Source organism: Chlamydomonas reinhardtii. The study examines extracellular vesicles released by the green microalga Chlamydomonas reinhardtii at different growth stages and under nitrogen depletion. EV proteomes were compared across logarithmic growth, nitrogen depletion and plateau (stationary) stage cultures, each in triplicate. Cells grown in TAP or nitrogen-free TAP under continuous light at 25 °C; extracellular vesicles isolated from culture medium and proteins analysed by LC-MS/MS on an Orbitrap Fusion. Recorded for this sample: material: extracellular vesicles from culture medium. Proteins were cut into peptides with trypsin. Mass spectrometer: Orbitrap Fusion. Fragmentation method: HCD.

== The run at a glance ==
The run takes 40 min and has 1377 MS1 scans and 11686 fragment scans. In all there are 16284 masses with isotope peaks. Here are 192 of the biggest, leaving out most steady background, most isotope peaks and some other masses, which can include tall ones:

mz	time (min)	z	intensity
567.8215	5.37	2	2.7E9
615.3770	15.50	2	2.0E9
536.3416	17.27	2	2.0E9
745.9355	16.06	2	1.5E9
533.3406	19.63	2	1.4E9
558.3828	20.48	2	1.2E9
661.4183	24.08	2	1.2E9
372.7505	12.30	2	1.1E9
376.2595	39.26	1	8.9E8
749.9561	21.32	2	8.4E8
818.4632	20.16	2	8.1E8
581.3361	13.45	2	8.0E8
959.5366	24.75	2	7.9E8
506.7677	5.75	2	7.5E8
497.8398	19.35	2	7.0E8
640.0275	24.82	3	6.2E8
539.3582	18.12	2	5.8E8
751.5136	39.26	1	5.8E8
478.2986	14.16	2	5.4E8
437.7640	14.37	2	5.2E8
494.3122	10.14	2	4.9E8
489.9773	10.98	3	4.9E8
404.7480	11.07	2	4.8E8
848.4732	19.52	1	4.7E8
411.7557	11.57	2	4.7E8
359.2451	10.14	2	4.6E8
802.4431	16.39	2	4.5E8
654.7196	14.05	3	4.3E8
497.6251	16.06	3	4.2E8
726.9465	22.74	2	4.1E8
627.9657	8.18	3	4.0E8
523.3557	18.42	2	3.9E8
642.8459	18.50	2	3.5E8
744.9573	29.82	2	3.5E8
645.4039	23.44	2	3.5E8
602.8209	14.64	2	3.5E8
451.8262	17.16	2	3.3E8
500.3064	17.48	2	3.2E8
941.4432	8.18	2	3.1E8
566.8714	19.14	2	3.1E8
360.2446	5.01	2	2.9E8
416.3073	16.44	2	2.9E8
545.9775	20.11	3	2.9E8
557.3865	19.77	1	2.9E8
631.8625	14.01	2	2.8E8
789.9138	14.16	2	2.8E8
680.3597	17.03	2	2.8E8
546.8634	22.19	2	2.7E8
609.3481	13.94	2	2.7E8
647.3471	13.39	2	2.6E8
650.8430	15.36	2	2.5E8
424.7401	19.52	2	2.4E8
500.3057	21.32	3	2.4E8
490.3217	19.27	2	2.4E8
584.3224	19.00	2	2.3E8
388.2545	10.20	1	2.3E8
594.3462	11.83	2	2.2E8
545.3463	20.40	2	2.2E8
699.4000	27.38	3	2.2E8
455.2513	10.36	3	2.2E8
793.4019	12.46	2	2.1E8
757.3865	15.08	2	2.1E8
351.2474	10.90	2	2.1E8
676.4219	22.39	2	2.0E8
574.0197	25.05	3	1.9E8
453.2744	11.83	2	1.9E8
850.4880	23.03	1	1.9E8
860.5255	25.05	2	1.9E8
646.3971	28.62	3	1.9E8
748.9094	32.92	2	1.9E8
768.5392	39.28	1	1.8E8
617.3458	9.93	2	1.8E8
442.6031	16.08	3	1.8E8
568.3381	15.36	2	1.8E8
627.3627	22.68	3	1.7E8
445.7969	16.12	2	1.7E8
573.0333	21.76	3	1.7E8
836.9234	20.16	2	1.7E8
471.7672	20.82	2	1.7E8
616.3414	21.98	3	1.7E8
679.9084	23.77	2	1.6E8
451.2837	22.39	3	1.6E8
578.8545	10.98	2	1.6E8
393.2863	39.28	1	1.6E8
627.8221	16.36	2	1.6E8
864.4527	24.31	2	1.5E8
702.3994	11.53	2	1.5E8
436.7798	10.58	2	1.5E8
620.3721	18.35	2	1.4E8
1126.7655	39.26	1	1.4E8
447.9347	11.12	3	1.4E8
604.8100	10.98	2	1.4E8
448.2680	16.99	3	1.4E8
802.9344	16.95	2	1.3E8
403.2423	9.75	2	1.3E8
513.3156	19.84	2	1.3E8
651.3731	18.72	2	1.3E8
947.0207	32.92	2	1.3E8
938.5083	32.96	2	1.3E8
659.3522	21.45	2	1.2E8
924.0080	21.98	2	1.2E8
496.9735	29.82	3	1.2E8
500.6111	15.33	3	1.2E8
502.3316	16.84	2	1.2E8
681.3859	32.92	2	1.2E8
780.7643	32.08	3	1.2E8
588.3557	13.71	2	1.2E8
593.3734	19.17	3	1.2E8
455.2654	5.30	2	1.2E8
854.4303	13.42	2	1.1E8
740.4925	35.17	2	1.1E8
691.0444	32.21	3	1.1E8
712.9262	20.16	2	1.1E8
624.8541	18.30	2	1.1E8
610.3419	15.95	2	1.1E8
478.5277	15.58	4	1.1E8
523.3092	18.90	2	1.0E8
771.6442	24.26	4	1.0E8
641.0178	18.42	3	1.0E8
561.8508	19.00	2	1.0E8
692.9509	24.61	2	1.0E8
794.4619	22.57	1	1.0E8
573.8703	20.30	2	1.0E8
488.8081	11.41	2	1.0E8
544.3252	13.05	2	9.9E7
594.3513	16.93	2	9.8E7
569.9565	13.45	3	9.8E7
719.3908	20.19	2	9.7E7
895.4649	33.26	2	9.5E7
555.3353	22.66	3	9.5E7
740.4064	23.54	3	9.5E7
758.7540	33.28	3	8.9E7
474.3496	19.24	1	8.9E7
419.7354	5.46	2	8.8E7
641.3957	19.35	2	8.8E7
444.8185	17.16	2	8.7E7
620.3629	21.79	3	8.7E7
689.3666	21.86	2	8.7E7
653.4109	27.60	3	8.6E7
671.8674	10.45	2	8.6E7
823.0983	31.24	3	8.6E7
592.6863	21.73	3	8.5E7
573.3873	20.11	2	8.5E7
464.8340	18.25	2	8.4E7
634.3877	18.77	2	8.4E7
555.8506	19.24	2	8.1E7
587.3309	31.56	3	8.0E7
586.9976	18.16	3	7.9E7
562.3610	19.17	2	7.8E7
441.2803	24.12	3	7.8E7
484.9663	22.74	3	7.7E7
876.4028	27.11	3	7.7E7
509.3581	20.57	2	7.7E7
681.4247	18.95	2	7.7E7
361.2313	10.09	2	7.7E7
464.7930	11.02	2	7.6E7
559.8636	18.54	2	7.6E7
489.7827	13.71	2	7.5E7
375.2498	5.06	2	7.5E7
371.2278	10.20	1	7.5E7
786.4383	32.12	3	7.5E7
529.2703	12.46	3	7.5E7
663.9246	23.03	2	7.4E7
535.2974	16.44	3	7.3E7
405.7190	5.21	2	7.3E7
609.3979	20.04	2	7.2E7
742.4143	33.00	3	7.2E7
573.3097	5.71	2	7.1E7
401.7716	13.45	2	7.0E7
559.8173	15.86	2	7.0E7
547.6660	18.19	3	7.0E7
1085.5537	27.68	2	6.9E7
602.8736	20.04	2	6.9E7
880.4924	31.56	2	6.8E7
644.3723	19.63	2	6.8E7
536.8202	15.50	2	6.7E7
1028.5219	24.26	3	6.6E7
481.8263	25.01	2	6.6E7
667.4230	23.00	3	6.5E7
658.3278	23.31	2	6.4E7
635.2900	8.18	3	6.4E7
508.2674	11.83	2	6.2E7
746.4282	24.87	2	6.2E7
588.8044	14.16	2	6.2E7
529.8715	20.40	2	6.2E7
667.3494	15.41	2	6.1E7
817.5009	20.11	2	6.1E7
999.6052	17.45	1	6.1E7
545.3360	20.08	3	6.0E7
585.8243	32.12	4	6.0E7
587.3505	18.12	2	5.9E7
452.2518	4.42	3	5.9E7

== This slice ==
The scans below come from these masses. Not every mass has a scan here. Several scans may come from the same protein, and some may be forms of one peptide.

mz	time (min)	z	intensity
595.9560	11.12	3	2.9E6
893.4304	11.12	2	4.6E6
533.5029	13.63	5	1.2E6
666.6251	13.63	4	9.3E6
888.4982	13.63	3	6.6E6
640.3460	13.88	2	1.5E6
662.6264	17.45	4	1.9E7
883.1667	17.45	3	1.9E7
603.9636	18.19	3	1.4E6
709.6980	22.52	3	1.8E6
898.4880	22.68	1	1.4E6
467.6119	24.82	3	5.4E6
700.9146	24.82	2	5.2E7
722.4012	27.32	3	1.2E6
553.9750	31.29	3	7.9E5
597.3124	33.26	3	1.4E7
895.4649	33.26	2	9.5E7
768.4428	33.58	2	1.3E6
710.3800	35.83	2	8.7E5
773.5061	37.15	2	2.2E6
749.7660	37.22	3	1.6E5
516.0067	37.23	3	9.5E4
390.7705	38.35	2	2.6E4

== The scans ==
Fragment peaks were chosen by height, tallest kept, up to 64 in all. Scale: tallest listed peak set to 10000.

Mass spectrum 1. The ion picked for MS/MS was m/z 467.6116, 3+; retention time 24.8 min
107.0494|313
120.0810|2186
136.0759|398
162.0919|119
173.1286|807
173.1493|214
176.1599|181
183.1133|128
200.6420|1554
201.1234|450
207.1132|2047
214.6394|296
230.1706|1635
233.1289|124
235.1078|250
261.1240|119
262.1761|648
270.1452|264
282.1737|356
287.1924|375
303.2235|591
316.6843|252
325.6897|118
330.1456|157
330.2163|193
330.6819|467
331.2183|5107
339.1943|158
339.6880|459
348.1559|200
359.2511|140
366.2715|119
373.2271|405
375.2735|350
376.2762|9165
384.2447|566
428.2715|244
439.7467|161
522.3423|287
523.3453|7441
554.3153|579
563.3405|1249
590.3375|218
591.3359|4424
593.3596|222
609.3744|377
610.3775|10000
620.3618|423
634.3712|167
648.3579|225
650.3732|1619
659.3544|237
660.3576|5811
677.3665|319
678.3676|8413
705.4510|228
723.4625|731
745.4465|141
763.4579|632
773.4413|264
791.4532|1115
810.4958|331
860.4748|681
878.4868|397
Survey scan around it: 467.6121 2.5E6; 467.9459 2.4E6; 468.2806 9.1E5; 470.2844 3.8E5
Proposed peptides: {"(tmt)-TPYSLSFK(tmt)": "very high"}
Source protein: Pherophorin domain-containing protein (CHLRE_02g094450v5, A0A2K3E1H8)
Assigned peaks:
mz,ion
120.0810,imm. F
136.0759,imm. Y
173.1286,int(SL-CO)
183.1133,int(SL-H2O)
201.1234,int(SL)
207.1132,int(SF-CO)
230.1706,cleaved tag
233.1289,int(PY-CO)
235.1078,int(SF)
261.1240,int(PY)
262.1761,y2^2
303.2235,a1
330.1456,int(PYS-H2O)
331.2183,b1
348.1559,int(PYS)
359.2511,y1-NH3
376.2762,y1
428.2715,b2
523.3453,y2
563.3405,a3
591.3359,b3
610.3775,y3
650.3732,a4
660.3576,b4-H2O
678.3676,b4
705.4510,y4-H2O
723.4625,y4
763.4579,a5
773.4413,b5-H2O
791.4532,b5
810.4958,y5
860.4748,b6-H2O
878.4868,b6

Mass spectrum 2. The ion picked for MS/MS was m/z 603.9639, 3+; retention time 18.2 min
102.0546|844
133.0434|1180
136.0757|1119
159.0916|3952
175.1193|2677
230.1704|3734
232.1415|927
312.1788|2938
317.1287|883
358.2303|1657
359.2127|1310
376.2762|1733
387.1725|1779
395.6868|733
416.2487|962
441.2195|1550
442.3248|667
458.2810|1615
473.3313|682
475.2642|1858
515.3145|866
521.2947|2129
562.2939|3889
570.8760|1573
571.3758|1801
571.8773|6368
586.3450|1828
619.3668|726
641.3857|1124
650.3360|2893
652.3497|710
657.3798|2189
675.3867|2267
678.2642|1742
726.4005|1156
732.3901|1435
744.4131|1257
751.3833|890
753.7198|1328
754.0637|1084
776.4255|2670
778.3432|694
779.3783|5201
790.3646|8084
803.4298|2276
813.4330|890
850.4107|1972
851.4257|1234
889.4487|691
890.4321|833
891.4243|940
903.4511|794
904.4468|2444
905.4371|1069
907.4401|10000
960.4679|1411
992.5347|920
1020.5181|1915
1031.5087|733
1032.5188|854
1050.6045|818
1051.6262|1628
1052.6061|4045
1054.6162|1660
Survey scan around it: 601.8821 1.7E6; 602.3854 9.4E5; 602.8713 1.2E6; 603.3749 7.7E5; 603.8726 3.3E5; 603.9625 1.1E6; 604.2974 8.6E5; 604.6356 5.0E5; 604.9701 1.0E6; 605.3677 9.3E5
Proposed peptides: {"(tmt)-QYEEAGIWYEHR": "very high"}
Source protein: Isocitrate dehydrogenase [NADP] (CHLRE_04g214500v5, A0A2K3DTT8)
Assigned peaks:
mz,ion
102.0546,imm. E
136.0757,imm. Y
159.0916,imm. W
175.1193,y1
230.1704,cleaved tag
312.1788,y2
358.2303,b1
387.1725,y5-NH3^2
395.6868,y5^2
441.2195,y3
521.2947,b2
650.3360,b3
751.3833,a4
779.3783,b4
790.3646,y5
850.4107,b5
903.4511,y6
905.4371,precursor^2
907.4401,b6
960.4679,y7
1020.5181,b7
1031.5087,y8
1032.5188,y8 isotope

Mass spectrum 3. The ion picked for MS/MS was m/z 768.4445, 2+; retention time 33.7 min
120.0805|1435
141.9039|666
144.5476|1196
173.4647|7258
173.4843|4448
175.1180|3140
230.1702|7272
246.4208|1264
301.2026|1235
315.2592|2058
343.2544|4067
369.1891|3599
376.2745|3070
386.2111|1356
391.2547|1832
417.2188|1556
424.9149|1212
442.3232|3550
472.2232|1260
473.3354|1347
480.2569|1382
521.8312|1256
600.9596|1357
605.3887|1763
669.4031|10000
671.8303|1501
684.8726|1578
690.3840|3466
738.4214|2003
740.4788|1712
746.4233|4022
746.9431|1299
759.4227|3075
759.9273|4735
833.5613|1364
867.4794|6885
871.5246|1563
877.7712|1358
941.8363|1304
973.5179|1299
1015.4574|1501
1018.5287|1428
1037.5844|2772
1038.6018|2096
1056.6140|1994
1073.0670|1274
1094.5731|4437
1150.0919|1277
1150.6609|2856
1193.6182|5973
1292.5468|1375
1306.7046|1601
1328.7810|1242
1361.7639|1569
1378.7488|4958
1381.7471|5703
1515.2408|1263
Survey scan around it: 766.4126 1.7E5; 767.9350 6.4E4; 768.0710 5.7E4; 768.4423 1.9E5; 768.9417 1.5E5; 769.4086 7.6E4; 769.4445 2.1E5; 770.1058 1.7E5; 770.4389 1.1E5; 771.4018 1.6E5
Proposed peptides: {"(tmt)-IVYFDLGLPNR": "very high"}
Source protein: Isocitrate dehydrogenase [NADP] (CHLRE_04g214500v5, A0A2K3DTT8)
Assigned peaks:
mz,ion
120.0805,imm. F
175.1180,y1
230.1702,cleaved tag
315.2592,a1
343.2544,b1
369.1891,y3-NH3
386.2111,y3
442.3232,b2
605.3887,b3
669.4031,y6
759.4227,precursor-H2O^2
759.9273,precursor-NH3^2
867.4794,b5
1037.5844,b7
1094.5731,y9
1150.6609,b8
1193.6182,y10
1361.7639,b10

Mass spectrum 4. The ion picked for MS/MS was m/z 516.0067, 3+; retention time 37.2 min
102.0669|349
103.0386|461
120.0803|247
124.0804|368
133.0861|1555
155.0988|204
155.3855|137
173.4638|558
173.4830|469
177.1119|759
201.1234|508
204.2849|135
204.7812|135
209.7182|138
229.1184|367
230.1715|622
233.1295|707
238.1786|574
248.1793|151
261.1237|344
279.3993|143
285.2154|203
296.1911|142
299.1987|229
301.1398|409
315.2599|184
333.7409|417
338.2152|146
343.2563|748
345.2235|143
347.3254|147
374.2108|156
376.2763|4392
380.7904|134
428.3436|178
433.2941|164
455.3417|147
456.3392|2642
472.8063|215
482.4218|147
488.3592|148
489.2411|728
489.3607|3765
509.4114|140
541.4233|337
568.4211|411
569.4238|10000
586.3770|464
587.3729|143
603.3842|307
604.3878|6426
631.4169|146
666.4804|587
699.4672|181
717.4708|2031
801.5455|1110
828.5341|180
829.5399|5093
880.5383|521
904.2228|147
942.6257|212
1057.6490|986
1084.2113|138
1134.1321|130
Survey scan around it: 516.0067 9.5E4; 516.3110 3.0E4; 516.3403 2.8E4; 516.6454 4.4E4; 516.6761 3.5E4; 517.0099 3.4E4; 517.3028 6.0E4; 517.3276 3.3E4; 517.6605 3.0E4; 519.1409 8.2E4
Proposed peptides: {"(tmt)-LILPYLDLK(tmt)": "very high"}
Source protein: Isocitrate dehydrogenase [NADP] (CHLRE_04g214500v5, A0A2K3DTT8)
Assigned peaks:
mz,ion
201.1234,int(LD-CO)
229.1184,int(LD)
230.1715,cleaved tag
233.1295,int(PY-CO)
261.1237,int(PY)
315.2599,a1
343.2563,b1
374.2108,int(LPY)
376.2763,y1
428.3436,a2
456.3392,b2
489.3607,y2
541.4233,a3
569.4238,b3
586.3770,y3-H2O
604.3878,y3
666.4804,b4
699.4672,y4-H2O
717.4708,y4
801.5455,a5
829.5399,b5
880.5383,y5
942.6257,b6
1057.6490,b7

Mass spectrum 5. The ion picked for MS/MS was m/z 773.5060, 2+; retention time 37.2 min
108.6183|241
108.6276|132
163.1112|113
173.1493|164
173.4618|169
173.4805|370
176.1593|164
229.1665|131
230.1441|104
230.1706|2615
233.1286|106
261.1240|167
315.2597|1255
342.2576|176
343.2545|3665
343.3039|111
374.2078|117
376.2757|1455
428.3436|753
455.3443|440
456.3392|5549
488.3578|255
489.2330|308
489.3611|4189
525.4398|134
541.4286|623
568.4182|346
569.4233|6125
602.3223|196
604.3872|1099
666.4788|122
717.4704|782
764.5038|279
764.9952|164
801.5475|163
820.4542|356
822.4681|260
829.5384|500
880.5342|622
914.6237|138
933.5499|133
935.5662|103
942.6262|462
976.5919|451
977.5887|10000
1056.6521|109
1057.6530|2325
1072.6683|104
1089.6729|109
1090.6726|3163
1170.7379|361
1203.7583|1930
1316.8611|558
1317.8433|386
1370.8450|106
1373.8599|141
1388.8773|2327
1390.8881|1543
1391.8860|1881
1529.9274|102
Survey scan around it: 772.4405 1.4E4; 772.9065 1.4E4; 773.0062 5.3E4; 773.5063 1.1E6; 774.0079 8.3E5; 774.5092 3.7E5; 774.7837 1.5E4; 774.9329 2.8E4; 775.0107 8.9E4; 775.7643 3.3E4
Same neutral mass as scan 4, at another charge and at about the same time. Recurring here: that scan's b5, b6, b7, y1, y2, y3, y4 and y5.
Proposed peptides: {"(tmt)-LILPYLDLK(tmt)": "very high"}
Source protein: Isocitrate dehydrogenase [NADP] (CHLRE_04g214500v5, A0A2K3DTT8)
Assigned peaks:
mz,ion
230.1706,cleaved tag
233.1286,int(PY-CO)
261.1240,int(PY)
315.2597,a1
343.2545,b1
374.2078,int(LPY)
376.2757,y1
428.3436,a2
456.3392,b2
489.2330,int(PYLD)
489.3611,y2
541.4286,a3
569.4233,b3
602.3223,int(PYLDL)
604.3872,y3
666.4788,b4
717.4704,y4
764.5038,precursor-H2O^2
764.9952,precursor-NH3^2
801.5475,a5
829.5384,b5
880.5342,y5
914.6237,a6
942.6262,b6
977.5887,y6
1057.6530,b7
1072.6683,y7-H2O
1090.6726,y7
1170.7379,b8
1203.7583,y8

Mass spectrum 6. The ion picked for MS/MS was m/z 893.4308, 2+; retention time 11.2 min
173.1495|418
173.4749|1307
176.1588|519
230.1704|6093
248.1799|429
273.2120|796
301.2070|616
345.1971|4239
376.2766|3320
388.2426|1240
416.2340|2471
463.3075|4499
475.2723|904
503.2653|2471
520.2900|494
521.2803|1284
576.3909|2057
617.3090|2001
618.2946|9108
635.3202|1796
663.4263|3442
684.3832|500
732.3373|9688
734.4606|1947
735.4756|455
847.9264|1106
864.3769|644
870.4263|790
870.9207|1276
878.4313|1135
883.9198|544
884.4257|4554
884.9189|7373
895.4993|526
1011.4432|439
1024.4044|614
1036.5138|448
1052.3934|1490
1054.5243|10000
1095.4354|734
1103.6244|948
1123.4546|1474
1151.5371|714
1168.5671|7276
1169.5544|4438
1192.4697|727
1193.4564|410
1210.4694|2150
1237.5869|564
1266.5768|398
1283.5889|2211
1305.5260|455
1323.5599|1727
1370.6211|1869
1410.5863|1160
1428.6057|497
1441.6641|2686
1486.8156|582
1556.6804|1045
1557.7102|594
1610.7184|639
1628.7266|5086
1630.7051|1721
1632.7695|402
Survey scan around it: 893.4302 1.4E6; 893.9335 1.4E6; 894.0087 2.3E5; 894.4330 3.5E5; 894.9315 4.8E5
Proposed peptides: {"(tmt)-DASN(deam)NC(cam)C(cam)ASLSK(tmt)": "moderate", "(tmt)-DASNN(deam)C(cam)C(cam)ASLSK(tmt)": "very low"}
Source protein: Pherophorin domain-containing protein (CHLRE_02g094450v5, A0A2K3E1H8)
Assigned peaks, assuming the first:
mz,ion
230.1704,cleaved tag
345.1971,b1
376.2766,y1
388.2426,a2
416.2340,b2
463.3075,y2
475.2723,a3
503.2653,b3
576.3909,y3
618.2946,b4
663.4263,y4
732.3373,b5
734.4606,y5
884.4257,precursor-H2O^2
884.9189,precursor-NH3^2
1024.4044,a7
1036.5138,y7-H2O
1052.3934,b7
1054.5243,y7
1151.5371,y8-NH3
1168.5671,y8
1192.4697,b9-H2O
1193.4564,b9-NH3
1210.4694,b9
1266.5768,y9-NH3
1283.5889,y9
1305.5260,b10-H2O
1323.5599,b10
1370.6211,y10
1410.5863,b11
1441.6641,y11

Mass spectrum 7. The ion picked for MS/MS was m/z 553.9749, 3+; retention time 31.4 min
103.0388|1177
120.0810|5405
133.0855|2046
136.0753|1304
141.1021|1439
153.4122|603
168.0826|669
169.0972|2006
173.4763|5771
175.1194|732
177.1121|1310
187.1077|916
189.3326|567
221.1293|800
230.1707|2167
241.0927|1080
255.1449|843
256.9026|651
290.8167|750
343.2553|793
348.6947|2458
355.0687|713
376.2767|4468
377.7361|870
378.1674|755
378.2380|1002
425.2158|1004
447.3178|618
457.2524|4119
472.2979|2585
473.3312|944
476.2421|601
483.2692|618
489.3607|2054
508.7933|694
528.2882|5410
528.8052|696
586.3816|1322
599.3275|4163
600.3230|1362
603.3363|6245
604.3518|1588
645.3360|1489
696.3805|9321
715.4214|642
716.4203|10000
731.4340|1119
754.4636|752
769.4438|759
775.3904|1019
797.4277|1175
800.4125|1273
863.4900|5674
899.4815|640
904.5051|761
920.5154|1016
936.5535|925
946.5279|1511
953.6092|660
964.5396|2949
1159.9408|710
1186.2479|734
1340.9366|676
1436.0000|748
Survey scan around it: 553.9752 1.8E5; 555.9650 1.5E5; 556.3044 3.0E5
Proposed peptides: {"(tmt)-LEMIFTPAAGGAPR": "very high"}
Source protein: Isocitrate dehydrogenase [NADP] (CHLRE_04g214500v5, A0A2K3DTT8)
Assigned peaks:
mz,ion
120.0810,imm. F
141.1021,int(PA-CO)
169.0972,int(PA)
175.1194,y1
230.1707,cleaved tag
255.1449,y2-NH3
343.2553,b1
348.6947,y8^2
425.2158,int(PAAGGA)
457.2524,y5
472.2979,b2
528.2882,y6
599.3275,y7
603.3363,b3
696.3805,y8
716.4203,b4
797.4277,y9
863.4900,b5
946.5279,b6-H2O
964.5396,b6

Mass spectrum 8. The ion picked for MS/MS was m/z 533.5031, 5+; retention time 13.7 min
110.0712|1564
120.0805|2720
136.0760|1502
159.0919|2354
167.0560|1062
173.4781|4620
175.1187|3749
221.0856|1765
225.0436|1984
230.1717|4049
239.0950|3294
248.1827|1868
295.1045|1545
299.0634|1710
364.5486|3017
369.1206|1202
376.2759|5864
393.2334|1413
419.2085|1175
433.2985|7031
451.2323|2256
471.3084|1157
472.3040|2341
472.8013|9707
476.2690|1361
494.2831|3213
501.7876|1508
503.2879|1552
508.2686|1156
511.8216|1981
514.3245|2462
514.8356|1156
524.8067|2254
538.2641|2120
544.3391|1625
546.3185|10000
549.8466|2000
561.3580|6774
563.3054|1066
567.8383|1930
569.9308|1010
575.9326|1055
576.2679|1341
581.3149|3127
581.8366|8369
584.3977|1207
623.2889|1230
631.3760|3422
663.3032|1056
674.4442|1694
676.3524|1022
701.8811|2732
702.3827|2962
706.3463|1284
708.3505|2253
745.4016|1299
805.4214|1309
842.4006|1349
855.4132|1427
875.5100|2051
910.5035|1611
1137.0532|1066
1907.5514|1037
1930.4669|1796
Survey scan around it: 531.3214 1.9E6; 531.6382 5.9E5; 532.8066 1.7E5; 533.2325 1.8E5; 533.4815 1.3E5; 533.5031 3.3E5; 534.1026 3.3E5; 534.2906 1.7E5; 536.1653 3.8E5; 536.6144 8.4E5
Proposed peptides: {"(tmt)-K(tmt)SGVNM(ox)AVPTGGSQSNIQGK(tmt)": "high"}
Source protein: Uncharacterized protein (CHLRE_02g077850v5, A0A2K3E0A7)
Assigned peaks:
mz,ion
230.1717,cleaved tag
376.2759,y1
433.2985,y2
472.8013,b5^2
546.3185,b6^2
561.3580,y3
581.8366,b7^2
631.3760,b8^2
674.4442,y4
701.8811,y12^2
702.3827,y12^2 isotope
875.5100,y6

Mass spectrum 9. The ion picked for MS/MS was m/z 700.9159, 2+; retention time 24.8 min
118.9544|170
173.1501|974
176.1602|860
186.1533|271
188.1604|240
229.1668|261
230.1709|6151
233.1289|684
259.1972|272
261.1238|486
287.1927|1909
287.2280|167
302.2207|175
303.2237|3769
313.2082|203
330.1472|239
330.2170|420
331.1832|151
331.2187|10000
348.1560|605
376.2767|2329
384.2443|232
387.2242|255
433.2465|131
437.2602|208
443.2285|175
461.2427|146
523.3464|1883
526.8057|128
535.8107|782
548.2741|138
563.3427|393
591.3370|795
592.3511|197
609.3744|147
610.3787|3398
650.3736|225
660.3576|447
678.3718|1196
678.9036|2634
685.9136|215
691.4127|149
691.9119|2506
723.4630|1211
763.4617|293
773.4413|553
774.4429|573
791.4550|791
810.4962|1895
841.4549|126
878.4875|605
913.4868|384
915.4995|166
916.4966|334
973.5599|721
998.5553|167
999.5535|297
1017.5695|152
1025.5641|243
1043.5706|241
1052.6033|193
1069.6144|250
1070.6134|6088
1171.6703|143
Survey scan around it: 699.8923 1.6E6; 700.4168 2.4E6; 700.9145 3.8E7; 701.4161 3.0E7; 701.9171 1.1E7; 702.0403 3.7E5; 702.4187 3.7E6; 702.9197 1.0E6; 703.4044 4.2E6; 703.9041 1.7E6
The same neutral mass as scan 1, at another charge and at about the same time. Shared peaks include scan 1's b4, b5, b6, y1, y2, y3, y4 and y5.
Proposed peptides: {"(tmt)-TPYSLSFK(tmt)": "very high"}
Source protein: Pherophorin domain-containing protein (CHLRE_02g094450v5, A0A2K3E1H8)
Assigned peaks:
mz,ion
230.1709,cleaved tag
233.1289,int(PY-CO)
261.1238,int(PY)
303.2237,a1
330.1472,int(PYS-H2O)
331.2187,b1
348.1560,int(PYS)
376.2767,y1
461.2427,int(PYSL)
523.3464,y2
526.8057,y7-H2O^2
535.8107,y7^2
548.2741,int(PYSLS)
563.3427,a3
591.3370,b3
610.3787,y3
650.3736,a4
660.3576,b4-H2O
678.3718,b4
691.9119,precursor-H2O^2
723.4630,y4
763.4617,a5
773.4413,b5-H2O
791.4550,b5
810.4962,y5
878.4875,b6
973.5599,y6
1025.5641,b7
1052.6033,y7-H2O
1070.6134,y7

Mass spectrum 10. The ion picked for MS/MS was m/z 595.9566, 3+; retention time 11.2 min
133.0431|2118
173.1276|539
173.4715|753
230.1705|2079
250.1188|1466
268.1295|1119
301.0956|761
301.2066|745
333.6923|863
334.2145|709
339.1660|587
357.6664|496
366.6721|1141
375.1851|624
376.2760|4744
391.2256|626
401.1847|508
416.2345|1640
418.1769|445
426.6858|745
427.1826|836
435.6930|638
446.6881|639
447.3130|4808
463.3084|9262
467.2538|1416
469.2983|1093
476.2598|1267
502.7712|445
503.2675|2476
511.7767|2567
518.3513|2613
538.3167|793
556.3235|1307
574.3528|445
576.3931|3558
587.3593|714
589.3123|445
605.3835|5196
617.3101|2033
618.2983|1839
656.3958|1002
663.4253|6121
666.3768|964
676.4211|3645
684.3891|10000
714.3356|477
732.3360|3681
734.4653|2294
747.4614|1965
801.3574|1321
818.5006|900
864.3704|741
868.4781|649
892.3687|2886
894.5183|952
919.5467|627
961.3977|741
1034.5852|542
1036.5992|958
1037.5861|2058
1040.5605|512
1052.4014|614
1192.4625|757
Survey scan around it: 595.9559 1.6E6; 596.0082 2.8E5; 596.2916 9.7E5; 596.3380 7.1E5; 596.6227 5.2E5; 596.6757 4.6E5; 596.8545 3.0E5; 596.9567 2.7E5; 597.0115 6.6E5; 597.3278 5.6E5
Proposed peptides: {"(tmt)-DASNN(deam)C(cam)C(cam)ASLSK(tmt)": "moderate", "(tmt)-DASN(deam)NC(cam)C(cam)ASLSK(tmt)": "very low"}
Source protein: Pherophorin domain-containing protein (CHLRE_02g094450v5, A0A2K3E1H8)
Assigned peaks, assuming the first:
mz,ion
133.0431,imm. C(cam)
230.1705,cleaved tag
376.2760,y1
416.2345,b2
463.3084,y2
503.2675,b3
576.3931,y3
589.3123,a4
617.3101,b4
663.4253,y4
732.3360,b5
734.4653,y5
864.3704,a6
892.3687,b6
1052.4014,b7
1192.4625,b9-H2O

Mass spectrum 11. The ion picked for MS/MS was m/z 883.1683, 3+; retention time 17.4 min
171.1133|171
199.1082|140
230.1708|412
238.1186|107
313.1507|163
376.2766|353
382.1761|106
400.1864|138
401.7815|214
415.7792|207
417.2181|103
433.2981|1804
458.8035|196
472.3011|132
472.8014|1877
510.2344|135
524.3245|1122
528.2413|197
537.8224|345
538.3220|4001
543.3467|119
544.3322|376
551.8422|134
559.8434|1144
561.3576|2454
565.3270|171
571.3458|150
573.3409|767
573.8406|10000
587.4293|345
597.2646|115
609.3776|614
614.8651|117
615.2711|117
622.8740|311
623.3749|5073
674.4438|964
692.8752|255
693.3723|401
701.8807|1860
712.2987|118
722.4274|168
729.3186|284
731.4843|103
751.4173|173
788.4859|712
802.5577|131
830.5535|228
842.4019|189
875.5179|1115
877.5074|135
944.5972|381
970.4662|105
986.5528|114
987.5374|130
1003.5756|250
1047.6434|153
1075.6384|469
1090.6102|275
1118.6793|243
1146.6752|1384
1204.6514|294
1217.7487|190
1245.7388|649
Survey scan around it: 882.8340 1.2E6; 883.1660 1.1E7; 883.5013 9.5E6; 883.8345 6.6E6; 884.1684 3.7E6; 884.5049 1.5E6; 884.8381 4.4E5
Against scan 8, the neutral mass is about 16.00 Da lighter. Recurring here: scan 8's b5^2, y1, y2, y3, y4, y6 and y12^2. Moved by the same mass, divided by the ion's charge: that scan's b6^2 to 538.3220, b7^2 to 573.8406, b8^2 to 623.3749.
Proposed peptides: {"(tmt)-K(tmt)SGVNMAVPTGGSQSNIQGK(tmt)": "very high"}
Source protein: Uncharacterized protein (CHLRE_02g077850v5, A0A2K3E0A7)
Assigned peaks:
mz,ion
171.1133,int(AV)
199.1082,int(PT)
230.1708,cleaved tag
313.1507,int(PTGG)
376.2766,y1
400.1864,int(PTGGS)
415.7792,b4^2
433.2981,y2
472.8014,b5^2
528.2413,int(PTGGSQ)
538.3220,b6^2
543.3467,y3-H2O
544.3322,y3-NH3
561.3576,y3
565.3270,b7-NH3^2
573.8406,b7^2
587.4293,b1
614.8651,b8-NH3^2
623.3749,b8^2
674.4438,y4
692.8752,y12-H2O^2
693.3723,y12-NH3^2
701.8807,y12^2
722.4274,b10^2
731.4843,b3
751.4173,y13^2
788.4859,y5
802.5577,a4
830.5535,b4
875.5179,y6
944.5972,b5
986.5528,y7-NH3
987.5374,b16^2
1003.5756,y7
1047.6434,a6
1075.6384,b6
1090.6102,y8
1118.6793,a7
1146.6752,b7
1204.6514,y10
1217.7487,a8
1245.7388,b8

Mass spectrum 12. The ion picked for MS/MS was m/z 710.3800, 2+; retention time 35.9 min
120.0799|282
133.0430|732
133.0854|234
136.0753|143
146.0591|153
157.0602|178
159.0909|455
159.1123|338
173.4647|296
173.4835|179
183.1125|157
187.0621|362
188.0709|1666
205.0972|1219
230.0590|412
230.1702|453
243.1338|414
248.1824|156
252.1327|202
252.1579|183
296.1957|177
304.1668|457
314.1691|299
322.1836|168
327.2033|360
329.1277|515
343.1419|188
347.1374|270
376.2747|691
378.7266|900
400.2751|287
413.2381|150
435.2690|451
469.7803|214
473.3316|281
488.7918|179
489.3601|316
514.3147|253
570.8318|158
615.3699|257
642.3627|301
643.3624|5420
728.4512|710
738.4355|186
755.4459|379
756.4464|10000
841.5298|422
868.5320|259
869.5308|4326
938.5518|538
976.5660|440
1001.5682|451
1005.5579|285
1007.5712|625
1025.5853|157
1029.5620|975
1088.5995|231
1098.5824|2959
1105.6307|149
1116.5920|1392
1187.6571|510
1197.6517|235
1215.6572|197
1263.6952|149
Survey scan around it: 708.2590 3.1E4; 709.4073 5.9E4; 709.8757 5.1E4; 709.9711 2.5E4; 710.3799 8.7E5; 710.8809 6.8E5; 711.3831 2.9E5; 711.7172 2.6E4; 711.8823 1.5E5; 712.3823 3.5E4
Proposed peptides: {"(tmt)-GIGGELLC(cam)SVW": "very high"}
Source protein: Small ribosomal subunit protein uS8c (rps8, P59775)
Assigned peaks:
mz,ion
133.0430,imm. C(cam)
159.0909,imm. W
205.0972,y1
230.1702,cleaved tag
243.1338,int(EL)
304.1668,y2
329.1277,int(C(cam)SV-H2O)
347.1374,int(C(cam)SV)
400.2751,b2
413.2381,int(GELL)
514.3147,b4
615.3699,a5
643.3624,b5
728.4512,a6
738.4355,b6-H2O
756.4464,b6
841.5298,a7
869.5308,b7
1001.5682,a8
1029.5620,b8
1088.5995,a9
1098.5824,b9-H2O
1116.5920,b9
1197.6517,b10-H2O
1215.6572,b10

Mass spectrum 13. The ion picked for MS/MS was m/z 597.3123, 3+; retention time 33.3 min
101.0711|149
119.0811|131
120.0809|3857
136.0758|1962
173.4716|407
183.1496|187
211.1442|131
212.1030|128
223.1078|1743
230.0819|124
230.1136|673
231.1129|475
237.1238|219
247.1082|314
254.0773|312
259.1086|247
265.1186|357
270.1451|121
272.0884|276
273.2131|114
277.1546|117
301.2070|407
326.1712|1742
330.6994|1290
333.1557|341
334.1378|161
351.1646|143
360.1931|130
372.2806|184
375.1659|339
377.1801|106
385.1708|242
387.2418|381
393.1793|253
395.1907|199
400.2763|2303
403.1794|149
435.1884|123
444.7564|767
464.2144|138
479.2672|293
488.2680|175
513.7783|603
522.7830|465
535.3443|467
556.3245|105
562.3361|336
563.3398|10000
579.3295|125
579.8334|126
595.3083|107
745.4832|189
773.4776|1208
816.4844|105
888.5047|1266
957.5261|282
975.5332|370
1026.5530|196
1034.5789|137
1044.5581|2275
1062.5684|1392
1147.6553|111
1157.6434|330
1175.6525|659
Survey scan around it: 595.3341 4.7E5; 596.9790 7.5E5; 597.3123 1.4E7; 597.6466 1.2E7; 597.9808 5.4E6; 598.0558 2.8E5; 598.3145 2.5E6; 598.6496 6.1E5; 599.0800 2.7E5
Proposed peptides: {"(tmt)-AVYPLDSSIYTQFG": "very high"}
Source protein: Uncharacterized protein (CHLRE_02g077850v5, A0A2K3E0A7)
Assigned peaks:
mz,ion
101.0711,imm. Q
120.0809,imm. F
136.0758,imm. Y
183.1496,int(PL-CO)
211.1442,int(PL)
212.1030,int(TQ-H2O)
223.1078,y2
230.1136,int(TQ)
237.1238,int(YT-CO)
247.1082,int(YT-H2O)
265.1186,int(YT)
273.2131,a1
277.1546,int(IY)
301.2070,b1
326.1712,int(PLD)
333.1557,y3-H2O
334.1378,y3-NH3
351.1646,y3
360.1931,int(VYP)
372.2806,a2
375.1659,int(YTQ-H2O)
377.1801,int(TQF)
393.1793,int(YTQ)
400.2763,b2
435.1884,y4-NH3
535.3443,a3
563.3398,b3
745.4832,a5
773.4776,b5
888.5047,b6
957.5261,b7-H2O
975.5332,b7
1034.5789,a8
1044.5581,b8-H2O
1062.5684,b8
1147.6553,a9
1157.6434,b9-H2O
1175.6525,b9

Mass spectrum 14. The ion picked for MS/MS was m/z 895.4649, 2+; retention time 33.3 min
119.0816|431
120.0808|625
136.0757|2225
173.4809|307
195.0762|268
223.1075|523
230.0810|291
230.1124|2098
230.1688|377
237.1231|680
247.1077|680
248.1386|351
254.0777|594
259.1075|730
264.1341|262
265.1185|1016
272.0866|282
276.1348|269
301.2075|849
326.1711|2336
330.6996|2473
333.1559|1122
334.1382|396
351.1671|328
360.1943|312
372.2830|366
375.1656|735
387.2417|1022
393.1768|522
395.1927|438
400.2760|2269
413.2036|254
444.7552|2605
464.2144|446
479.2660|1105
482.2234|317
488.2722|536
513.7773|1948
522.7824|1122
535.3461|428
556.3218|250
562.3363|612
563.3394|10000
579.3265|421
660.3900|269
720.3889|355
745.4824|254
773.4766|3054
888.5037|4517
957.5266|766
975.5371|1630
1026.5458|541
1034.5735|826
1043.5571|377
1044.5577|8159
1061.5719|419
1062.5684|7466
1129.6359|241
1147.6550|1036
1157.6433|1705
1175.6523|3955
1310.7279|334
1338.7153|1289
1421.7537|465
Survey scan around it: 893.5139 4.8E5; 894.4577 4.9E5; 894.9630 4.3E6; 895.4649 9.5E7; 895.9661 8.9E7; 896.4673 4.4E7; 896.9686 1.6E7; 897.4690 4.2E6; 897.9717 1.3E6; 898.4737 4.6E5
The same neutral mass as scan 13, in a different charge state and at about the same time. Shared peaks include that scan's b3, b5, b6, b7, b8, b9, y2 and y3.
Proposed peptides: {"(tmt)-AVYPLDSSIYTQFG": "very high"}
Source protein: Uncharacterized protein (CHLRE_02g077850v5, A0A2K3E0A7)
Assigned peaks:
mz,ion
120.0808,imm. F
136.0757,imm. Y
223.1075,y2
230.1124,int(TQ)
230.1688,cleaved tag
237.1231,int(YT-CO)
247.1077,int(YT-H2O)
248.1386,int(QF-CO)
265.1185,int(YT)
276.1348,int(QF)
301.2075,b1
326.1711,int(PLD)
333.1559,y3-H2O
334.1382,y3-NH3
351.1671,y3
360.1943,int(VYP)
372.2830,a2
375.1656,int(YTQ-H2O)
393.1768,int(YTQ)
400.2760,b2
413.2036,int(PLDS)
535.3461,a3
563.3394,b3
660.3900,b4
745.4824,a5
773.4766,b5
888.5037,b6
957.5266,b7-H2O
975.5371,b7
1034.5735,a8
1044.5577,b8-H2O
1062.5684,b8
1147.6550,a9
1157.6433,b9-H2O
1175.6523,b9
1310.7279,a10
1338.7153,b10
1421.7537,b11-H2O

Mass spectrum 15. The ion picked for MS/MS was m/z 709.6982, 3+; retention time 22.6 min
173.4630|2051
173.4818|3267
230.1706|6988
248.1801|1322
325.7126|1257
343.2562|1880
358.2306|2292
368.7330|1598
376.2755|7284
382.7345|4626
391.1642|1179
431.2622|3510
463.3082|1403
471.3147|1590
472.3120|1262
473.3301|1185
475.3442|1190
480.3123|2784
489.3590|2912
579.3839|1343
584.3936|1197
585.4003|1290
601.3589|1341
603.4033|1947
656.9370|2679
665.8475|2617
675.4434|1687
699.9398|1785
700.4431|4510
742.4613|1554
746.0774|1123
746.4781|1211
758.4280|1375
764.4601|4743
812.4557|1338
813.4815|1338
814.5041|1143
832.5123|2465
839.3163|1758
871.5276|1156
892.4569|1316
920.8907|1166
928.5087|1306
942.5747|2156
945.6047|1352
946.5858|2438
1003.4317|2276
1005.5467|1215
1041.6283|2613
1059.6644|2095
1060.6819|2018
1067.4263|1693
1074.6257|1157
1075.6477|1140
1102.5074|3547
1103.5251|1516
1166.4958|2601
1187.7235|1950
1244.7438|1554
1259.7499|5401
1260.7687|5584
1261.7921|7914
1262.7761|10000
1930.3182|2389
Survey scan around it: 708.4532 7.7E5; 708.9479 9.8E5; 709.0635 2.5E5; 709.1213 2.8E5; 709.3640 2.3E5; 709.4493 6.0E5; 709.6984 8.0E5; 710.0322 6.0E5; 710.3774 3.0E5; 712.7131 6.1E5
Proposed peptides: {"(tmt)-IHVANPVVDLDGDEM(ox)TR at M+1": "very high"}
Source protein: Isocitrate dehydrogenase [NADP] (CHLRE_04g214500v5, A0A2K3DTT8)
Assigned peaks:
mz,ion
230.1706,cleaved tag
325.7126,b4^2
343.2562,b1
382.7345,b5^2
431.2622,b6^2
480.3123,b2
579.3839,b3
764.4601,b5
839.3163,y7
942.5747,b7-H2O
1003.4317,y9-CH4SO
1041.6283,b8-H2O
1059.6644,b8
1067.4263,y9
1166.4958,y10

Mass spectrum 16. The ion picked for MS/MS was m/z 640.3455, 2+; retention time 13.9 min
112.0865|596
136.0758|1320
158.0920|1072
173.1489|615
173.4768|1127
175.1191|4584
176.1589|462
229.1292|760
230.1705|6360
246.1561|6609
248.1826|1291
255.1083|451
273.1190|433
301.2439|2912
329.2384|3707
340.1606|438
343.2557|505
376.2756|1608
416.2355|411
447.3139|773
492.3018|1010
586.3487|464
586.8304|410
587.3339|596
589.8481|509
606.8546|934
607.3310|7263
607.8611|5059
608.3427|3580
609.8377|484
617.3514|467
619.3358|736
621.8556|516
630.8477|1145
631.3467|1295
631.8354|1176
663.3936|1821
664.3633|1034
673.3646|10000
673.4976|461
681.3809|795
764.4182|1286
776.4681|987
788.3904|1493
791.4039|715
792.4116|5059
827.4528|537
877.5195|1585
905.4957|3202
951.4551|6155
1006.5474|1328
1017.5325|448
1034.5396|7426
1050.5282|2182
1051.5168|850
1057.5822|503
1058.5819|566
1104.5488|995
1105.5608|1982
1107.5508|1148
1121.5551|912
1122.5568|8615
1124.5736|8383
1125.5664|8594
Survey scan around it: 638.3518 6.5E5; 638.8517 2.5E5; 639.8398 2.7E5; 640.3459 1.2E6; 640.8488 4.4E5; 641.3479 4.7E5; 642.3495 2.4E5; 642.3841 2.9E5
Proposed peptides: {"(tmt)-VYDGQLEAR": "very high"}
Source protein: Adenosine deaminase domain-containing protein (CHLRE_05g246377v5, A0A2K3DS52)
Assigned peaks:
mz,ion
112.0865,imm. R-NH3
136.0758,imm. Y
158.0920,y1-NH3
175.1191,y1
229.1292,y2-NH3
230.1705,cleaved tag
246.1561,y2
301.2439,a1
329.2384,b1
492.3018,b2
607.3310,b3
631.3467,precursor-H2O^2
631.8354,precursor-NH3^2
673.3646,y6
764.4182,a5
788.3904,y7
792.4116,b5
905.4957,b6
951.4551,y8
1006.5474,a7
1034.5396,b7

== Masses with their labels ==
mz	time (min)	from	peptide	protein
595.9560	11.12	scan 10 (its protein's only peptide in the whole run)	(tmt)-DASNN(deam)C(cam)C(cam)ASLSK(tmt) (site uncertain)	Pherophorin domain-containing protein (A0A2K3E1H8) (rests on one peptide)
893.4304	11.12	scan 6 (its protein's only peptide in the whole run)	(tmt)-DASN(deam)NC(cam)C(cam)ASLSK(tmt) (site uncertain)	Pherophorin domain-containing protein (A0A2K3E1H8) (rests on one peptide)
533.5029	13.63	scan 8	(tmt)-K(tmt)SGVNM(ox)AVPTGGSQSNIQGK(tmt)	Uncharacterized protein (A0A2K3E0A7)
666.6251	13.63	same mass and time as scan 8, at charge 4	(tmt)-K(tmt)SGVNM(ox)AVPTGGSQSNIQGK(tmt)	Uncharacterized protein (A0A2K3E0A7)
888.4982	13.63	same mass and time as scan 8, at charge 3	(tmt)-K(tmt)SGVNM(ox)AVPTGGSQSNIQGK(tmt)	Uncharacterized protein (A0A2K3E0A7)
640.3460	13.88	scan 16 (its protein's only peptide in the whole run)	(tmt)-VYDGQLEAR	Adenosine deaminase domain-containing protein (A0A2K3DS52) (rests on one peptide)
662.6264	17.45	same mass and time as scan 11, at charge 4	(tmt)-K(tmt)SGVNMAVPTGGSQSNIQGK(tmt)	Uncharacterized protein (A0A2K3E0A7)
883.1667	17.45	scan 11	(tmt)-K(tmt)SGVNMAVPTGGSQSNIQGK(tmt)	Uncharacterized protein (A0A2K3E0A7)
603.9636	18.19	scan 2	(tmt)-QYEEAGIWYEHR	Isocitrate dehydrogenase [NADP] (A0A2K3DTT8)
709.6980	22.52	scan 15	(tmt)-IHVANPVVDLDGDEM(ox)TR at M+1	Isocitrate dehydrogenase [NADP] (A0A2K3DTT8)
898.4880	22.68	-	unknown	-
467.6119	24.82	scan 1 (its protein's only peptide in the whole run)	(tmt)-TPYSLSFK(tmt)	Pherophorin domain-containing protein (A0A2K3E1H8) (rests on one peptide)
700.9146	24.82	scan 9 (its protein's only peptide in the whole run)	(tmt)-TPYSLSFK(tmt)	Pherophorin domain-containing protein (A0A2K3E1H8) (rests on one peptide)
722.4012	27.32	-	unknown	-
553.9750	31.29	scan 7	(tmt)-LEMIFTPAAGGAPR	Isocitrate dehydrogenase [NADP] (A0A2K3DTT8)
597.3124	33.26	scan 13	(tmt)-AVYPLDSSIYTQFG	Uncharacterized protein (A0A2K3E0A7)
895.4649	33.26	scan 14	(tmt)-AVYPLDSSIYTQFG	Uncharacterized protein (A0A2K3E0A7)
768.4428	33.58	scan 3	(tmt)-IVYFDLGLPNR	Isocitrate dehydrogenase [NADP] (A0A2K3DTT8)
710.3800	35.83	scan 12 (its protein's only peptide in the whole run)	(tmt)-GIGGELLC(cam)SVW	rps8 (rests on one peptide)
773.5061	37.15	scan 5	(tmt)-LILPYLDLK(tmt)	Isocitrate dehydrogenase [NADP] (A0A2K3DTT8)
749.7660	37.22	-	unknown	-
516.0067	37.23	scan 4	(tmt)-LILPYLDLK(tmt)	Isocitrate dehydrogenase [NADP] (A0A2K3DTT8)
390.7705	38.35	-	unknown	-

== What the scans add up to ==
- Scans 1, 6, 9 and 10: 2 peptides of Pherophorin domain-containing protein (CHLRE_02g094450v5, A0A2K3E1H8). These scans cover residues 109-120 and 651-658 of its 819 residues.
- Scans 2, 3, 4, 5, 7 and 15: 5 peptides of Isocitrate dehydrogenase [NADP] (CHLRE_04g214500v5, A0A2K3DTT8). These scans cover residues 35-51, 61-80, 183-196 and 268-279 of its 443 residues.
- Scans 8, 11, 13 and 14: 2 peptides of Uncharacterized protein (CHLRE_02g077850v5, A0A2K3E0A7). These scans cover residues 711-730 and 766-779 of its 783 residues.